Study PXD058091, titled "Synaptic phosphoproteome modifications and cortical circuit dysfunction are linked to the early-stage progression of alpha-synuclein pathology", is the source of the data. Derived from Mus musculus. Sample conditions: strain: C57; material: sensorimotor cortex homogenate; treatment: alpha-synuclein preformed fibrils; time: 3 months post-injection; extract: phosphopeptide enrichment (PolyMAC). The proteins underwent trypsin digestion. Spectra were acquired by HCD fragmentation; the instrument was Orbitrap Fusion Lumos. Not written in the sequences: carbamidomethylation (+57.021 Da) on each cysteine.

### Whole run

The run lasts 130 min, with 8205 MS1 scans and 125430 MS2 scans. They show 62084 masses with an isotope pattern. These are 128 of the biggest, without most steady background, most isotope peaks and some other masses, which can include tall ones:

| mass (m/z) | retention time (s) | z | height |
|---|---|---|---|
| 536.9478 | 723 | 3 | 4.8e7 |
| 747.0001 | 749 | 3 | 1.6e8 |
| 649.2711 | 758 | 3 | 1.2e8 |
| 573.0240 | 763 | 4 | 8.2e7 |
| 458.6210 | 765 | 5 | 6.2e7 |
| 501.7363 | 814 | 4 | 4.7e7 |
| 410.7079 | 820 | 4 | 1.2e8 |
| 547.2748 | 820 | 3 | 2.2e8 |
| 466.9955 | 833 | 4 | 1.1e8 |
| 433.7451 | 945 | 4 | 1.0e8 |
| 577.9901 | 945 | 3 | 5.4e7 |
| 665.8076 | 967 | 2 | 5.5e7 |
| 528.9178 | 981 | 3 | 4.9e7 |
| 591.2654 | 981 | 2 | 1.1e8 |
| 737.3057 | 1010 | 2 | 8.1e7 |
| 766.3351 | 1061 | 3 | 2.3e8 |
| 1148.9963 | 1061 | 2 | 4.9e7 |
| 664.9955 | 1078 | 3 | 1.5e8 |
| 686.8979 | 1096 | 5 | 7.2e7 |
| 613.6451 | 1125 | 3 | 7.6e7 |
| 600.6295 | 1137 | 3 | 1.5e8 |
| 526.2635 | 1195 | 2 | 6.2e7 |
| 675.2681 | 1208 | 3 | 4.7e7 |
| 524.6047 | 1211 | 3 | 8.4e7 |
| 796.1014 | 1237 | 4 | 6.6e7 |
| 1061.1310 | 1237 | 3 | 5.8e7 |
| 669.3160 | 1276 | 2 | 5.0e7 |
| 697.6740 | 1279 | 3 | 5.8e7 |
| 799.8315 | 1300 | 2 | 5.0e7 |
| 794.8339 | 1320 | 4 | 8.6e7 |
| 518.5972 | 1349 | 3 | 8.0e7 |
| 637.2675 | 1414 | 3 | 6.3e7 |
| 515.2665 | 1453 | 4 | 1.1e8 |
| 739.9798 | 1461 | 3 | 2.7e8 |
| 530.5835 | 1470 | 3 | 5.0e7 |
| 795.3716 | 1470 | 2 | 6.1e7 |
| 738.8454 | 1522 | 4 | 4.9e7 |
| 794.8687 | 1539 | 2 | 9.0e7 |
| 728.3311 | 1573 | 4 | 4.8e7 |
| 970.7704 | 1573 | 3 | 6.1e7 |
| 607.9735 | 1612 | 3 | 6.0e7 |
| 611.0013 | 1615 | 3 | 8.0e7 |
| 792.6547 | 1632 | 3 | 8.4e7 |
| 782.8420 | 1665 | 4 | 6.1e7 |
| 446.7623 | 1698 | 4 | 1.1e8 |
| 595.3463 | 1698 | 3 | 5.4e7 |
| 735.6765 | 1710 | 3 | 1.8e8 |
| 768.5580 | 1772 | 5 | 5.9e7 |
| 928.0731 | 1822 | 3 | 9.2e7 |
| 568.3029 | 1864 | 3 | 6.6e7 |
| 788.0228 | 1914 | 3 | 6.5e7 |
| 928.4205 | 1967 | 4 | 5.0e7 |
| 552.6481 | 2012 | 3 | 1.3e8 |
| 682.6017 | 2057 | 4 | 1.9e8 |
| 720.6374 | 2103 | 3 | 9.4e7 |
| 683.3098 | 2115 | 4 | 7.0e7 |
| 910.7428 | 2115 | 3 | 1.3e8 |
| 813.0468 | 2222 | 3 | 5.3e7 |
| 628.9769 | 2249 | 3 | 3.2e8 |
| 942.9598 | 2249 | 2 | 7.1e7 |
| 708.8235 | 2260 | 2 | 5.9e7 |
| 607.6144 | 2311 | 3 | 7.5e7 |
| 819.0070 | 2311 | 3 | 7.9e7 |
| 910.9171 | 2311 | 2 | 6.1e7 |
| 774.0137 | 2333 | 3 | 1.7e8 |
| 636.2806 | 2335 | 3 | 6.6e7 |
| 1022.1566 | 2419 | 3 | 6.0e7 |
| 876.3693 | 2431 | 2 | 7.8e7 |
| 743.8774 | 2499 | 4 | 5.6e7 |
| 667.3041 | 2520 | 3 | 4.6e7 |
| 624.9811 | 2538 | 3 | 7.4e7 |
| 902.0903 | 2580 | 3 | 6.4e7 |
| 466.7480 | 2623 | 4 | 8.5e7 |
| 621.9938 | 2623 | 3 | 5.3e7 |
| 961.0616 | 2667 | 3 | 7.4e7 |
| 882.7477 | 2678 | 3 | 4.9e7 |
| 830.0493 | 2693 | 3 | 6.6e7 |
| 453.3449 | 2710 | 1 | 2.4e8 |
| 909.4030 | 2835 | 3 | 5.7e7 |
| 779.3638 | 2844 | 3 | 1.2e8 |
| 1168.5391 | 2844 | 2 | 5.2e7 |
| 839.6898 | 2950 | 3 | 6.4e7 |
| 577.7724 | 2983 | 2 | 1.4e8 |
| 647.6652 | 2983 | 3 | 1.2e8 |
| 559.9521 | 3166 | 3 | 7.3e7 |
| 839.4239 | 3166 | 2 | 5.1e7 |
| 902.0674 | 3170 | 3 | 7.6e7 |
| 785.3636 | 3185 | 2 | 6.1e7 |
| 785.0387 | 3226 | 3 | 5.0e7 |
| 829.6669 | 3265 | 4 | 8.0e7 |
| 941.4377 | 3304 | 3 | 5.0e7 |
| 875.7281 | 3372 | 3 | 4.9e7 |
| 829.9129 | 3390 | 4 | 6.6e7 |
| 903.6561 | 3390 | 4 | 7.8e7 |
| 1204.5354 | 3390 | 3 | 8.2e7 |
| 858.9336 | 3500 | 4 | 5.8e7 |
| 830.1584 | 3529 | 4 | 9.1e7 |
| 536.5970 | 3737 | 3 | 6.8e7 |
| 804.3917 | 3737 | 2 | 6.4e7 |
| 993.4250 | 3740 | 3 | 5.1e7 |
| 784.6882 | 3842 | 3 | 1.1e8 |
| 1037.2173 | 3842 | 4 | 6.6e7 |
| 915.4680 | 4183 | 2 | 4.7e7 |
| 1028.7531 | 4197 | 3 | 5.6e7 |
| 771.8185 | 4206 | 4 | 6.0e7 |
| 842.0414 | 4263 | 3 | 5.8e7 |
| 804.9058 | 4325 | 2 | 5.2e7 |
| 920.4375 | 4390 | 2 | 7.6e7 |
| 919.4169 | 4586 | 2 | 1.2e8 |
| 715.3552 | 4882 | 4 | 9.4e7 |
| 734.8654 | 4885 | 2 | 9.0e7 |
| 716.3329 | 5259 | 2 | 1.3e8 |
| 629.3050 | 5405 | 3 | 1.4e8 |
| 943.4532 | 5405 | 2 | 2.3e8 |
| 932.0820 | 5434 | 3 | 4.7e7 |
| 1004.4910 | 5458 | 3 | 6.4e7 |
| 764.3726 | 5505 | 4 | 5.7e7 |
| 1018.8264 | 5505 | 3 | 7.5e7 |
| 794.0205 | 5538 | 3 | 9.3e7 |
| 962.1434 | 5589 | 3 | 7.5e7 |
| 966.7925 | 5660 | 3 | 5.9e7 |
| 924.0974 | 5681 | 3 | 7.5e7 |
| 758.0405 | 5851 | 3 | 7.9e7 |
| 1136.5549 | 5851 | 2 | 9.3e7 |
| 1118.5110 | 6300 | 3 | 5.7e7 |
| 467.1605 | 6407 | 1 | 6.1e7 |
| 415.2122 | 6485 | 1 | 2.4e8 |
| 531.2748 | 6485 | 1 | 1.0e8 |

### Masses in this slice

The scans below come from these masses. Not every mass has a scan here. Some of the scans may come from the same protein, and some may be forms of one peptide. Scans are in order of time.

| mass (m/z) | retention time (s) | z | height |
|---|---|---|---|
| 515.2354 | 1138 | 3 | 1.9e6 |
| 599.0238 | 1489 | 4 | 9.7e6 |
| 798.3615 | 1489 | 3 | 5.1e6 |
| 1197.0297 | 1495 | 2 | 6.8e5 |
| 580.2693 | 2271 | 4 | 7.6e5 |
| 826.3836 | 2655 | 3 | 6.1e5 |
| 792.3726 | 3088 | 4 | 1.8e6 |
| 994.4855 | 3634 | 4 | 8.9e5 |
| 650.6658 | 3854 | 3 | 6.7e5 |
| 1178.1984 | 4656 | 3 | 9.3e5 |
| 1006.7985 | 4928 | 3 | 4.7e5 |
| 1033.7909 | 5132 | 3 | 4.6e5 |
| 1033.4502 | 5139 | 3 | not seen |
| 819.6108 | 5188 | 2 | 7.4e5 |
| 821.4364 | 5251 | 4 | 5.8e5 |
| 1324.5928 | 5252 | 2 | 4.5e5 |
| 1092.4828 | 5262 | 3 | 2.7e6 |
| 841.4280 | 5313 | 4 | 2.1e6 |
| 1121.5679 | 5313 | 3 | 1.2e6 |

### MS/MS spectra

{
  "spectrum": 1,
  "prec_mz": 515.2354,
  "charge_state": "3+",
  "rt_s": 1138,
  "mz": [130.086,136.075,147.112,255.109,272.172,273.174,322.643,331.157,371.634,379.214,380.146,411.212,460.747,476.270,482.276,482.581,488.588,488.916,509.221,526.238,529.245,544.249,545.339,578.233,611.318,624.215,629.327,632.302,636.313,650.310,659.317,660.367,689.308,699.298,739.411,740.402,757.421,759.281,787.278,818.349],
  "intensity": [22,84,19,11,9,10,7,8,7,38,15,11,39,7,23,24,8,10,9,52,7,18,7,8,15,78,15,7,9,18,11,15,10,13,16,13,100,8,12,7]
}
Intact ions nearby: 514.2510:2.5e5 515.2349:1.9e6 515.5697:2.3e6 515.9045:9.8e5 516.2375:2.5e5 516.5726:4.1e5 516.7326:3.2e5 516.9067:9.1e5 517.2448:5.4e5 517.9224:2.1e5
Top hit: GRS[+79.9663]QDYPDRLEK
Conf.: 0.99
Protein: Regulating synaptic membrane exocytosis protein 1 (Rims1, Q99NE5)
Assignments:
y1	147.112
y4	545.339
y4++	273.174
y5	660.367
y6	757.421
y6++	379.214
y7++	460.747
b5	624.215
b6	787.278
b9++	578.233
b11++	699.298
y1-NH3	130.086
y6-H2O	739.411
y6-NH3	740.402
b4-H3PO4	411.212
b5-H3PO4	526.238
b6-H3PO4	689.308
b9-H3PO4++	529.245
b11-H3PO4++	650.310
a6	759.281
precursor-H3PO4+++	482.581
int PDRL	482.276
int PDRLE	611.318
immonium Y	136.075

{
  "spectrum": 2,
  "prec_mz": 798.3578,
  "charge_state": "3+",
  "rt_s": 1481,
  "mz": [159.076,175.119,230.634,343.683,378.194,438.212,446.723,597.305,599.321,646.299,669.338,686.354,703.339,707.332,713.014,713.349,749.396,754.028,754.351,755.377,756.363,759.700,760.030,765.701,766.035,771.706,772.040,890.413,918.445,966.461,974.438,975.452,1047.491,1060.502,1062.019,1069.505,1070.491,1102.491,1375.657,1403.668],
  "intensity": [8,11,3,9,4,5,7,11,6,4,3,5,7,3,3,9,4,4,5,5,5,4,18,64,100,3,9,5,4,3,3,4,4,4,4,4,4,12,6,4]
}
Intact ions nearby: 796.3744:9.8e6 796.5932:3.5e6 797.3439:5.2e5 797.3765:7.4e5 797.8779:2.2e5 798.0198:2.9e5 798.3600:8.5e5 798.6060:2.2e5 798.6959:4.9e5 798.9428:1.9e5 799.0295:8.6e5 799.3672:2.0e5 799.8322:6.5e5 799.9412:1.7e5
Top hit: SASTNCLRPDTSLHS[+79.9663]PERER
Conf.: 0.90
Protein: Regulating synaptic membrane exocytosis protein 1 (Rims1, Q99NE5)
Assignments:
y1	175.119
y3++	230.634
y5	686.354
y5++	343.683
y10++	646.299
b2	159.076
b8	890.413
b10	1102.491
b13	1403.668
y5-NH3	669.338
y6-H3PO4	755.377
y6-H3PO4++	378.194
y7-H3PO4++	446.723
y10-H3PO4++	597.305
y12-H3PO4++	703.339
a13	1375.657
precursor-H3PO4+++	765.701
precursor-H3PO4+++ 13C	766.035

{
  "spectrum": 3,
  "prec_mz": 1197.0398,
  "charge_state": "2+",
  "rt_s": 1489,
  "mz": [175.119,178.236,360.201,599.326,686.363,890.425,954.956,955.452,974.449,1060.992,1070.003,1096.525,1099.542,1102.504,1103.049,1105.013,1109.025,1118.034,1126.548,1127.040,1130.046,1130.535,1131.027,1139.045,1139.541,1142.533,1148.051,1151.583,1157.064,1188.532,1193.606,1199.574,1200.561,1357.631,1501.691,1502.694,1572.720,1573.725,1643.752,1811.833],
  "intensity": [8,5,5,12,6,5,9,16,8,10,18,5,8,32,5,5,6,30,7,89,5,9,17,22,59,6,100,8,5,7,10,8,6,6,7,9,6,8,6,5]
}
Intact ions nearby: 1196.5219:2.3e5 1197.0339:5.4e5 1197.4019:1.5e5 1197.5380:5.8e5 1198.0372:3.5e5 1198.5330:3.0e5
Top hit: SASTNCLRPDTSLHS[+79.9663]PERER
Conf.: 0.50
Other candidates: SASTNCLRPDTS[+79.9663]LHSPERER (0.05)
The site of the modification is ambiguous.
Protein: Regulating synaptic membrane exocytosis protein 1 (Rims1, Q99NE5), if the peptide is right
Assignments (first sequence):
y1	175.119
y5	686.363
b8	890.425
b10	1102.504
y10-H3PO4	1193.606
b19-H3PO4++	1060.992
precursor-H3PO4++	1148.051
precursor-NH3++	1188.532

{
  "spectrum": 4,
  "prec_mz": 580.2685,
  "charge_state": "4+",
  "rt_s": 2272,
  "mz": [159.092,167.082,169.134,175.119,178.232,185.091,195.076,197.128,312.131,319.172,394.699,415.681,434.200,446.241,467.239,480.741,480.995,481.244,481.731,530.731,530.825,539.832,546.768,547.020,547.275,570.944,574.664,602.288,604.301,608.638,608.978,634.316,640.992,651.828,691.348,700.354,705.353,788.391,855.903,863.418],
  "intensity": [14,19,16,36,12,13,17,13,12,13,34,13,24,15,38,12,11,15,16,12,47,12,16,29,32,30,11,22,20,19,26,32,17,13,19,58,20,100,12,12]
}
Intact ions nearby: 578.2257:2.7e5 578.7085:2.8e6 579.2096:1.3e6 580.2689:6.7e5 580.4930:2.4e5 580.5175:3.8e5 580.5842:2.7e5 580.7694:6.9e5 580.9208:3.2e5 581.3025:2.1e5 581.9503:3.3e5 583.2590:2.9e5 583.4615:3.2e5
Top hit: ETS[+79.9663]PISSHPVTWQPSKEGDR
Conf.: 0.75
Other candidates: ET[+79.9663]SPISSHPVTWQPSKEGDR (0.10); ETSPIS[+79.9663]SHPVTWQPSKEGDR (0.05)
The site of the modification is ambiguous.
Protein: Regulating synaptic membrane exocytosis protein 1 (Rims1, Q99NE5)
Assignments (first sequence):
y1	175.119
y5	604.301
y6	691.348
y7	788.391
y7++	394.699
y10++	602.288
y11++	651.828
y12++	700.354
y12+++	467.239
y15++	855.903
y15+++	570.944
y16+++	608.638
y17+++	640.992
y17++++	480.995
int PS-H2O	167.082
int PV-CO	169.134
int PS	185.091
int PV	197.128
int SSH	312.131
immonium W	159.092
y17++++ 13C	481.244
y16+++ 13C	608.978

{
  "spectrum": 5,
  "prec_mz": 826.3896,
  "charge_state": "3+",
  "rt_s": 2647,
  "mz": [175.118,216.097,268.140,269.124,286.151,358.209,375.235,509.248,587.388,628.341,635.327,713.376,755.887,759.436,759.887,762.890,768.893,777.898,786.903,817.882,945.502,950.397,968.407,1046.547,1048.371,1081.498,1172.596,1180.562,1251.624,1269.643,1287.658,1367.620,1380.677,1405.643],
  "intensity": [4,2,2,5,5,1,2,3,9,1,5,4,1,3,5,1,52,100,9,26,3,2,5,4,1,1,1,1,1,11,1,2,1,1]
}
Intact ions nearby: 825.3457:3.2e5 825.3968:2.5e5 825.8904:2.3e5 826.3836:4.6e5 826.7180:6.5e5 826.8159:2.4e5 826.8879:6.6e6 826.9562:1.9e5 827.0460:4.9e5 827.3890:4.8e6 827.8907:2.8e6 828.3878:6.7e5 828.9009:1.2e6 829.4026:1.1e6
Top hit: SQT[+79.9663]PLSTAAVSSQDTASHGAPLDR
Conf.: 0.25
Other candidates: SQTPLSTAAVSSQDTAS[+79.9663]HGAPLDR (0.10); SQTPLSTAAVSS[+79.9663]QDTASHGAPLDR (0.05); SQTPLSTAAVS[+79.9663]SQDTASHGAPLDR (0.05)
The site of the modification is ambiguous.
Protein: Regulating synaptic membrane exocytosis protein 1 (Rims1, Q99NE5), if the peptide is right
Assignments (first sequence):
y1	175.118
y6	628.341
b2	216.097

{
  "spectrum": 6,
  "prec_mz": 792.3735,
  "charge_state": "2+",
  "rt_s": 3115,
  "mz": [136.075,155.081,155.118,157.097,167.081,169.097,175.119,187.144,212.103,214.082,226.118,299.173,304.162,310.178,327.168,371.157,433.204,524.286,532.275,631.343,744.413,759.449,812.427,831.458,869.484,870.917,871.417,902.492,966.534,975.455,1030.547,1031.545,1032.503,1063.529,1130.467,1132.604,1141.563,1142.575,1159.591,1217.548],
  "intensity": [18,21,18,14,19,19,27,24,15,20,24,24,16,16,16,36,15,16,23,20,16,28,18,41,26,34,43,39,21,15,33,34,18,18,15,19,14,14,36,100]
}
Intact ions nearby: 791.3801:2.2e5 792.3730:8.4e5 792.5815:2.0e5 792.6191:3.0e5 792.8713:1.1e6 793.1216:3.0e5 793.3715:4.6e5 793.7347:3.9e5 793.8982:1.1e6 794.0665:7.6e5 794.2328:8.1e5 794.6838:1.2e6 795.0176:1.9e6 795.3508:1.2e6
Top hit: SGS[+79.9663]IEQASLVVEER
Conf.: 0.55
Other candidates: S[+79.9663]GSIEQASLVVEER (0.45)
The site of the modification is ambiguous.
Protein: Regulating synaptic membrane exocytosis protein 1 (Rims1, Q99NE5)
Assignments (first sequence):
y1	175.119
y2	304.162
y3	433.204
y4	532.275
y5	631.343
y6	744.413
y7	831.458
y8	902.492
y9	1030.547
y10	1159.591
y10-NH3	1142.575
b3-H3PO4	214.082
b4-H3PO4	327.168
y9 13C	1031.545

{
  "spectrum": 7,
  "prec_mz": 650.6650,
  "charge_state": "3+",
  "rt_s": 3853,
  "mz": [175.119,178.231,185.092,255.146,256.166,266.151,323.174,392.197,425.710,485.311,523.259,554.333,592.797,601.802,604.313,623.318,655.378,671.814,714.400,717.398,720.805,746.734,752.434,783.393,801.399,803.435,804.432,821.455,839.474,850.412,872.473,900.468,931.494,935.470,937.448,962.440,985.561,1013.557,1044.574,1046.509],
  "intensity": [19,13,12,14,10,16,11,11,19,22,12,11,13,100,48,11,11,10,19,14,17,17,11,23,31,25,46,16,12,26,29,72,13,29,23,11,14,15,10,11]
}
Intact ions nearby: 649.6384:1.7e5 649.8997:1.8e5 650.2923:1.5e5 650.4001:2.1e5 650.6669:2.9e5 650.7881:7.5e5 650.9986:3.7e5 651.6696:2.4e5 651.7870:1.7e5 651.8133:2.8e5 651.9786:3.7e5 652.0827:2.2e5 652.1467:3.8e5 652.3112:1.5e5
Top hit: MERPSISVISPTS[+79.9663]PGALK
Conf.: 0.85
Protein: Regulating synaptic membrane exocytosis protein 1 (Rims1, Q99NE5)
Assignments:
y5	485.311
y8	850.412
y8++	425.710
y9	937.448
b7	801.399
b8	900.468
b9	1013.557
y6-H3PO4	554.333
y7-H3PO4	655.378
y8-H3PO4	752.434
y9-H3PO4	839.474
b7-H2O	783.393
b7-H2O++	392.197
a8	872.473
a9	985.561

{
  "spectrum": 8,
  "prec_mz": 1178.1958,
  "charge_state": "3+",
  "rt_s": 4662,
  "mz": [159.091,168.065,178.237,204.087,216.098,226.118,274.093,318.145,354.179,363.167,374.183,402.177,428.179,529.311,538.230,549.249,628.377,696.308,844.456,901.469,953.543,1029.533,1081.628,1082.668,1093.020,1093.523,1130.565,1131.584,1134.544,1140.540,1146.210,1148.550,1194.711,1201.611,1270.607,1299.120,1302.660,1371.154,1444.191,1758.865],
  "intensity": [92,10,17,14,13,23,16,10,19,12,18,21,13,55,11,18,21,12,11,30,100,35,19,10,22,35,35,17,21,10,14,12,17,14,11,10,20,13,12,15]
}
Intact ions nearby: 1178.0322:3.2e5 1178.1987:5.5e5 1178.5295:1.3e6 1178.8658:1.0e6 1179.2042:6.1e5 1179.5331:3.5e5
Top hit: SGAWFFGSGPQQPS[+79.9663]QDGTLSDTATGAGSEVPREK
Conf.: 0.35
Other candidates: SGAWFFGSGPQQPSQDGTLS[+79.9663]DTATGAGSEVPREK (0.30); SGAWFFGSGPQQPSQDGT[+79.9663]LSDTATGAGSEVPREK (0.20)
The site of the modification is ambiguous.
Protein: Regulating synaptic membrane exocytosis protein 1 (Rims1, Q99NE5)
Assignments (first sequence):
y4	529.311
y5	628.377
y7	844.456
y8	901.469
y10	1029.533
y11	1130.565
y12	1201.611
y13	1302.660
b3	216.098
b4	402.177
b5	549.249
b6	696.308
y18-NH3	1758.865
y22-H3PO4++	1093.020
a4	374.183
int PQ	226.118
int PQQ	354.179
immonium W	159.091
y22-H3PO4++ 13C	1093.523

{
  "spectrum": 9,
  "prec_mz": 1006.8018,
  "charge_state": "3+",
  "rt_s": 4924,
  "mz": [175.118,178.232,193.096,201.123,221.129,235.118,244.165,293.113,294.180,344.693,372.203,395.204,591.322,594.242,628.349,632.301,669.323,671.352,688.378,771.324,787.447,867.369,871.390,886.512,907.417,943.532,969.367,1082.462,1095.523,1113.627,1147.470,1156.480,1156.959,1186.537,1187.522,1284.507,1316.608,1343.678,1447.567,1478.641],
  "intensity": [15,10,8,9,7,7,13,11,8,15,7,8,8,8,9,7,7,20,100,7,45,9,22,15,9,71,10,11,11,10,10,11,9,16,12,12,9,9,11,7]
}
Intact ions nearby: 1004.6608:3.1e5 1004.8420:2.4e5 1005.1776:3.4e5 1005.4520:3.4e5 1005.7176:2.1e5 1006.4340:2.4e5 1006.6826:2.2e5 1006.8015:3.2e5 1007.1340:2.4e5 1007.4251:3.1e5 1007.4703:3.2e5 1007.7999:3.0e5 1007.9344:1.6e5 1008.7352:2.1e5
Top hit: SQRIS[+79.9663]DSDISDYEVDDGIGVVPPVGYR
Conf.: 0.65
Other candidates: SQRISDS[+79.9663]DISDYEVDDGIGVVPPVGYR (0.20); S[+79.9663]QRISDSDISDYEVDDGIGVVPPVGYR (0.10)
The site of the modification is ambiguous.
Protein: Regulating synaptic membrane exocytosis protein 1 (Rims1, Q99NE5)
Assignments (first sequence):
y1	175.118
y3	395.204
y5	591.322
y6	688.378
y6++	344.693
y7	787.447
y8	886.512
y9	943.532
y11	1113.627
y13	1343.678
b3	372.203
b8	969.367
b9	1082.462
b11	1284.507
b12	1447.567
y6-NH3	671.352
b6-H3PO4	669.323
b8-H3PO4	871.390
b11-H3PO4	1186.537
b13-H3PO4	1478.641
int IS	201.123
int YE	293.113
int VPP	294.180

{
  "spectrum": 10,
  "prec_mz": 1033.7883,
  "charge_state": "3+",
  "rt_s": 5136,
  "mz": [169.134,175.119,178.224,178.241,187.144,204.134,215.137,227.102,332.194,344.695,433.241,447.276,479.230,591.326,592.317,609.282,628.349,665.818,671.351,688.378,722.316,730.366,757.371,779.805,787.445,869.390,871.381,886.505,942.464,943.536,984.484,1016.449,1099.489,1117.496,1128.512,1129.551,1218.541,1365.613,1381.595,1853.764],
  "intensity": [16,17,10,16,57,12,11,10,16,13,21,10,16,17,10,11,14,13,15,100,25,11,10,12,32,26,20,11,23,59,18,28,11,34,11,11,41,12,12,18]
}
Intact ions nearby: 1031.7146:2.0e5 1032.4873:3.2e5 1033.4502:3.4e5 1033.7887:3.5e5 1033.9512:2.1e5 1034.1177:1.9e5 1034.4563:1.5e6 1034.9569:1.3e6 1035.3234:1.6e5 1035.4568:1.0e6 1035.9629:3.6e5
Top hit: S[+79.9663]QRISDSDIS[+79.9663]DYEVDDGIGVVPPVGYR via the M+1 peak
Conf.: 0.20
Other candidates: SQRIS[+79.9663]DSDIS[+79.9663]DYEVDDGIGVVPPVGYR via the M+1 peak (0.15); SQRISDS[+79.9663]DIS[+79.9663]DYEVDDGIGVVPPVGYR via the M+1 peak (0.15); S[+79.9663]QRISDSDISDY[+79.9663]EVDDGIGVVPPVGYR via the M+1 peak (0.15)
The site of the modification is ambiguous.
Protein: Regulating synaptic membrane exocytosis protein 1 (Rims1, Q99NE5), if the peptide is right
Assignments (first sequence):
y1	175.119
y5	591.326
y6	688.378
y6++	344.695
y7	787.445
y8	886.505
y9	943.536
y6-NH3	671.351
b8-H3PO4	871.381
b9-H3PO4	984.484
b13-H3PO4++	779.805

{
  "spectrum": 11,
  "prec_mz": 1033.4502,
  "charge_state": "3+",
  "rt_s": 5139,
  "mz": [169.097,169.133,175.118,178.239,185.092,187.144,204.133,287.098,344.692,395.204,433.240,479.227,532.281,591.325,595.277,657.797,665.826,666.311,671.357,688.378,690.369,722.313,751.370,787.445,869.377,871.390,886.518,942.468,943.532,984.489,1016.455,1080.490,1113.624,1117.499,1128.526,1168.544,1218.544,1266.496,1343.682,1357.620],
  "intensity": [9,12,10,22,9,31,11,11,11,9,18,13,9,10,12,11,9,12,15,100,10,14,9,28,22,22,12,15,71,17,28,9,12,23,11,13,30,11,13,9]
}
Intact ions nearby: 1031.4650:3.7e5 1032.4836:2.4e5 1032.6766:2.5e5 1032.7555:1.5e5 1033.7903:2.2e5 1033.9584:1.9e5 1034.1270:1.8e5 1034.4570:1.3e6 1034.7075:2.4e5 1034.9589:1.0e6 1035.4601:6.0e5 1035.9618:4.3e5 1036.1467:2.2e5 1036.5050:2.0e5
Top hit: SQRIS[+79.9663]DSDIS[+79.9663]DYEVDDGIGVVPPVGYR
Conf.: 0.30
Other candidates: SQRISDS[+79.9663]DIS[+79.9663]DYEVDDGIGVVPPVGYR (0.25); S[+79.9663]QRISDSDIS[+79.9663]DYEVDDGIGVVPPVGYR (0.25)
The site of the modification is ambiguous.
Protein: Regulating synaptic membrane exocytosis protein 1 (Rims1, Q99NE5), if the peptide is right
Assignments (first sequence):
y1	175.118
y3	395.204
y5	591.325
y6	688.378
y6++	344.692
y7	787.445
y8	886.518
y9	943.532
y13	1343.682
y6-NH3	671.357
b8-H3PO4	871.390
b11-H3PO4	1266.496

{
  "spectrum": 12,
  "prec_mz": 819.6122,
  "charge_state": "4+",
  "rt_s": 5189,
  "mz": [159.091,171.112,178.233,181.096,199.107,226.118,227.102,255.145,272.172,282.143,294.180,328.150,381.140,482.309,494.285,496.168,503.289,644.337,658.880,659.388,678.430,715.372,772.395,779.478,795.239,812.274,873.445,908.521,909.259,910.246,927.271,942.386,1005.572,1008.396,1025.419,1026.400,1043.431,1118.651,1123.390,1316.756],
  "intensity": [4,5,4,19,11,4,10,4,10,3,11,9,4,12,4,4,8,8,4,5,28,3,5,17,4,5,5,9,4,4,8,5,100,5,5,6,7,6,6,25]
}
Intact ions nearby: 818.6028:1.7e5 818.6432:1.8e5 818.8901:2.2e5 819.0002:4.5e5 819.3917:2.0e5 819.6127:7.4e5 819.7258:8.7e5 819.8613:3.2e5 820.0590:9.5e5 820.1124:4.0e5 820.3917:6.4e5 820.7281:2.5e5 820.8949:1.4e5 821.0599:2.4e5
Top hit: S[+79.9663]GAWFFGSGPQQPSQDGTLSDTATGAGSEVPR
Conf.: 0.10
Other candidates: SGAWFFGSGPQQPSQDGTLS[+79.9663]DTATGAGSEVPR (0.10); SGAWFFGS[+79.9663]GPQQPSQDGTLSDTATGAGSEVPR (0.10); SGAWFFGSGPQQPS[+79.9663]QDGTLSDTATGAGSEVPR (0.10)
The site of the modification is ambiguous.
Protein: Regulating synaptic membrane exocytosis protein 1 (Rims1, Q99NE5), if the peptide is right
Assignments (first sequence):
y2	272.172
y6	644.337
y7	715.372
y8	772.395
y9	873.445
y2-NH3	255.145
immonium W	159.091

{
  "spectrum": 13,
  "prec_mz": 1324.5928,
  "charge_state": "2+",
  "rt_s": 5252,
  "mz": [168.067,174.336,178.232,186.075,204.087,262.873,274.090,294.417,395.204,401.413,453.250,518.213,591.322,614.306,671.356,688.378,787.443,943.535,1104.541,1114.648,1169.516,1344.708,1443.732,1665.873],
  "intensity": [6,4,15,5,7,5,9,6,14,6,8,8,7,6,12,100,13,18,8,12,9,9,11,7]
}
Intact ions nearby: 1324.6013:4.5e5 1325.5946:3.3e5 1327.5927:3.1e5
Top hit: ISDSDIS[+79.9663]DYEVDDGIGVVPPVGYR via the M+1 peak
Conf.: 0.50
Other candidates: ISDSDISDY[+79.9663]EVDDGIGVVPPVGYR via the M+1 peak (0.30); ISDS[+79.9663]DISDYEVDDGIGVVPPVGYR via the M+1 peak (0.05)
The site of the modification is ambiguous.
Protein: Regulating synaptic membrane exocytosis protein 1 (Rims1, Q99NE5)
Assignments (first sequence):
y3	395.204
y5	591.322
y6	688.378
y7	787.443
y9	943.535
b5	518.213
y6-NH3	671.356

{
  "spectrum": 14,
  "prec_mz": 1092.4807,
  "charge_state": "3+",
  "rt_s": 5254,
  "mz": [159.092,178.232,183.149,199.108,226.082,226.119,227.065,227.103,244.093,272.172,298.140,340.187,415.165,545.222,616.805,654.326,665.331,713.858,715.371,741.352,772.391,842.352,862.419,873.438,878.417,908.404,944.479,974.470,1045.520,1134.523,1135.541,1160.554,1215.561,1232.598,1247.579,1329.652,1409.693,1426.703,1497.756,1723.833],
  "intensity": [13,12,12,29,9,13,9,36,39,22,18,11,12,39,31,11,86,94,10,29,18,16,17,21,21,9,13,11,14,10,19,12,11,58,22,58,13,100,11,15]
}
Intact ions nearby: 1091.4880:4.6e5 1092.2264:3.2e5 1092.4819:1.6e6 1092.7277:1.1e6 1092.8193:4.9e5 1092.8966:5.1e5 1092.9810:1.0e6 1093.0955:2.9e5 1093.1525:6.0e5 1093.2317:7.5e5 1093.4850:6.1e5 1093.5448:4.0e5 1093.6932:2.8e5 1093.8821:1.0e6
Top hit: S[+79.9663]GAWFFGSGPQQPSQDGTLSDTATGAGSEVPR
Conf.: 0.65
Other candidates: SGAWFFGS[+79.9663]GPQQPSQDGTLSDTATGAGSEVPR (0.10); SGAWFFGSGPQQPS[+79.9663]QDGTLSDTATGAGSEVPR (0.05); SGAWFFGSGPQQPSQDGT[+79.9663]LSDTATGAGSEVPR (0.05)
The site of the modification is ambiguous.
Protein: Regulating synaptic membrane exocytosis protein 1 (Rims1, Q99NE5)
Assignments (first sequence):
y2	272.172
y7	715.371
y8	772.391
y9	873.438
y10	944.479
y11	1045.520
y12	1160.554
y13	1247.579
immonium W	159.092

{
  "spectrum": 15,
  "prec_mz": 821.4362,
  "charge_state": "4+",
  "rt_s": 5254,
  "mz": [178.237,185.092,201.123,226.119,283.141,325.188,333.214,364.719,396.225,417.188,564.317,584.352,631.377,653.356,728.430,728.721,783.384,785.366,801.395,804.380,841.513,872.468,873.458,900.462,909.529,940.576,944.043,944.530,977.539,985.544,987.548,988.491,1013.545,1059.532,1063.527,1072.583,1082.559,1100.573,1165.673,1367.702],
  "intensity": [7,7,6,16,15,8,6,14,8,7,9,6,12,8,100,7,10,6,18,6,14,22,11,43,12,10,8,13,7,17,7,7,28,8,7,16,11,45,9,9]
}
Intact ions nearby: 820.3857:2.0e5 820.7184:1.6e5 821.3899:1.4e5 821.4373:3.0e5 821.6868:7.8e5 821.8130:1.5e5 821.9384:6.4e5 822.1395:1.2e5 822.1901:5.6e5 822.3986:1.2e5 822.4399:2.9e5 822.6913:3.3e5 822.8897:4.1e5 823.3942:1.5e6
Against scan 7, this peptide measures about 1332.74 Da heavier. Shared peaks include that scan's b7, b8 and b9.
Top hit: MERPSISVISPTS[+79.9663]PGALKDAPQVLPGQLSVK
Conf.: 0.85
Protein: Regulating synaptic membrane exocytosis protein 1 (Rims1, Q99NE5)
Assignments:
y3	333.214
y6	631.377
y7	728.430
y7++	364.719
y8	841.513
y9	940.576
y18++	909.529
b3	417.188
b7	801.395
b8	900.462
b9	1013.545
b10	1100.573
b20++	1059.532
y19-H3PO4++	944.043
b7-H2O	783.384
b10-H2O	1082.559
b13-H3PO4	1367.702
a8	872.468
a9	985.544
a10	1072.583
int PS	185.092
int SI	201.123
int PQ	226.119
int PGQ	283.141
int PQV	325.188
int APQV	396.225

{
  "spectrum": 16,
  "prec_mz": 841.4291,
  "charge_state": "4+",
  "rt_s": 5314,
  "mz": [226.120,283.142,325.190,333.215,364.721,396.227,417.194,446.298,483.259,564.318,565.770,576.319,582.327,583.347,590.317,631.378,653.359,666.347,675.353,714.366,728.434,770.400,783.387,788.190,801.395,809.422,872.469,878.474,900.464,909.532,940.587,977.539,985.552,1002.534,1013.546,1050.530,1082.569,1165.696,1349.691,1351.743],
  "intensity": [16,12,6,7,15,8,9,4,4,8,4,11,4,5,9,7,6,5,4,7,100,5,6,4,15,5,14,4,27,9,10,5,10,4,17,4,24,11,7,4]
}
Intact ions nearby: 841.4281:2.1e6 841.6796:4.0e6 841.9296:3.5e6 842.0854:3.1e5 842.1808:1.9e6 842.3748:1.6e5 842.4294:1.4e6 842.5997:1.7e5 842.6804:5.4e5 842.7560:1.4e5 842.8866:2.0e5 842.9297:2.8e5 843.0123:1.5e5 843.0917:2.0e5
Relative to scan 15, the neutral mass is about 79.97 Da heavier. Shared peaks include that scan's b8, b9, y3, y6, y7, y7++, y9 and y18++.
Top hit: MERPSISVIS[+79.9663]PTS[+79.9663]PGALKDAPQVLPGQLSVK
Conf.: 0.85
Other candidates: MERPSISVIS[+79.9663]PT[+79.9663]SPGALKDAPQVLPGQLSVK (0.10)
The site of the modification is ambiguous.
Protein: Regulating synaptic membrane exocytosis protein 1 (Rims1, Q99NE5)
Assignments (first sequence):
y3	333.215
y4	446.298
y6	631.378
y7	728.434
y7++	364.721
y9	940.587
y11	1165.696
y11++	583.347
y18++	909.532
b3	417.194
b6	714.366
b7	801.395
b8	900.464
b9	1013.546
b7-H2O	783.387
b10-H3PO4	1082.569
b11-H3PO4++	590.317
b20-H3PO4++	1050.530
a8	872.469
a9	985.552
int PQ	226.120
int PGQ	283.142
int PQV	325.190
int APQV	396.227
int PGQLS	483.259
int PGALKD	582.327

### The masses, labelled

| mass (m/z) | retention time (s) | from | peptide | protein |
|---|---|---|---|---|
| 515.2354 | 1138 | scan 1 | GRS[+79.9663]QDYPDRLEK | Rims1 |
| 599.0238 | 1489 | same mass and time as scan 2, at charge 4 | SASTNCLRPDTSLHS[+79.9663]PERER | Rims1 |
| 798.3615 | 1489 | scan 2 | SASTNCLRPDTSLHS[+79.9663]PERER | Rims1 |
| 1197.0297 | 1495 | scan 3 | SASTNCLRPDTSLHS[+79.9663]PERER (only a guess) | Rims1, if the peptide is right |
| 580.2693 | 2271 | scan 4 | ETS[+79.9663]PISSHPVTWQPSKEGDR (site uncertain) | Rims1 |
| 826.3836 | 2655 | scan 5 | SQT[+79.9663]PLSTAAVSSQDTASHGAPLDR (only a guess) | Rims1, if the peptide is right |
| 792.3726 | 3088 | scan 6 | SGS[+79.9663]IEQASLVVEER (site uncertain) | Rims1 |
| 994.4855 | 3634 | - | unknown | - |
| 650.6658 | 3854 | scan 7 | MERPSISVISPTS[+79.9663]PGALK | Rims1 |
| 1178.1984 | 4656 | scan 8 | SGAWFFGSGPQQPS[+79.9663]QDGTLSDTATGAGSEVPREK (site uncertain) | Rims1 |
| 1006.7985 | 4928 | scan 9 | SQRIS[+79.9663]DSDISDYEVDDGIGVVPPVGYR (site uncertain) | Rims1 |
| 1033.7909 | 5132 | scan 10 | S[+79.9663]QRISDSDIS[+79.9663]DYEVDDGIGVVPPVGYR via the M+1 peak (only a guess) | Rims1, if the peptide is right |
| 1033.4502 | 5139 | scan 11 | SQRIS[+79.9663]DSDIS[+79.9663]DYEVDDGIGVVPPVGYR (only a guess) | Rims1, if the peptide is right |
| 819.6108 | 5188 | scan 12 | S[+79.9663]GAWFFGSGPQQPSQDGTLSDTATGAGSEVPR (only a guess) | Rims1, if the peptide is right |
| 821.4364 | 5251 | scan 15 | MERPSISVISPTS[+79.9663]PGALKDAPQVLPGQLSVK | Rims1 |
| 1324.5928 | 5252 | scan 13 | ISDSDIS[+79.9663]DYEVDDGIGVVPPVGYR via the M+1 peak (site uncertain) | Rims1 |
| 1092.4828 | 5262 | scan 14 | S[+79.9663]GAWFFGSGPQQPSQDGTLSDTATGAGSEVPR (site uncertain) | Rims1 |
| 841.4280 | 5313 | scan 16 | MERPSISVIS[+79.9663]PTS[+79.9663]PGALKDAPQVLPGQLSVK (site uncertain) | Rims1 |
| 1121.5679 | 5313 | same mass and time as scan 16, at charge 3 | MERPSISVIS[+79.9663]PTS[+79.9663]PGALKDAPQVLPGQLSVK (site uncertain) | Rims1 |

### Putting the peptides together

- Scans 1, 2, 4, 6, 7, 8, 9, 13, 14, 15 and 16: 10 peptides of Regulating synaptic membrane exocytosis protein 1 (Rims1, Q99NE5). These scans cover residues 198-231, 344-355, 411-430, 554-584, 736-762, 885-904 and 1049-1062 of its 1463 residues. Scans 3, 5, 10, 11 and 12 may belong here too.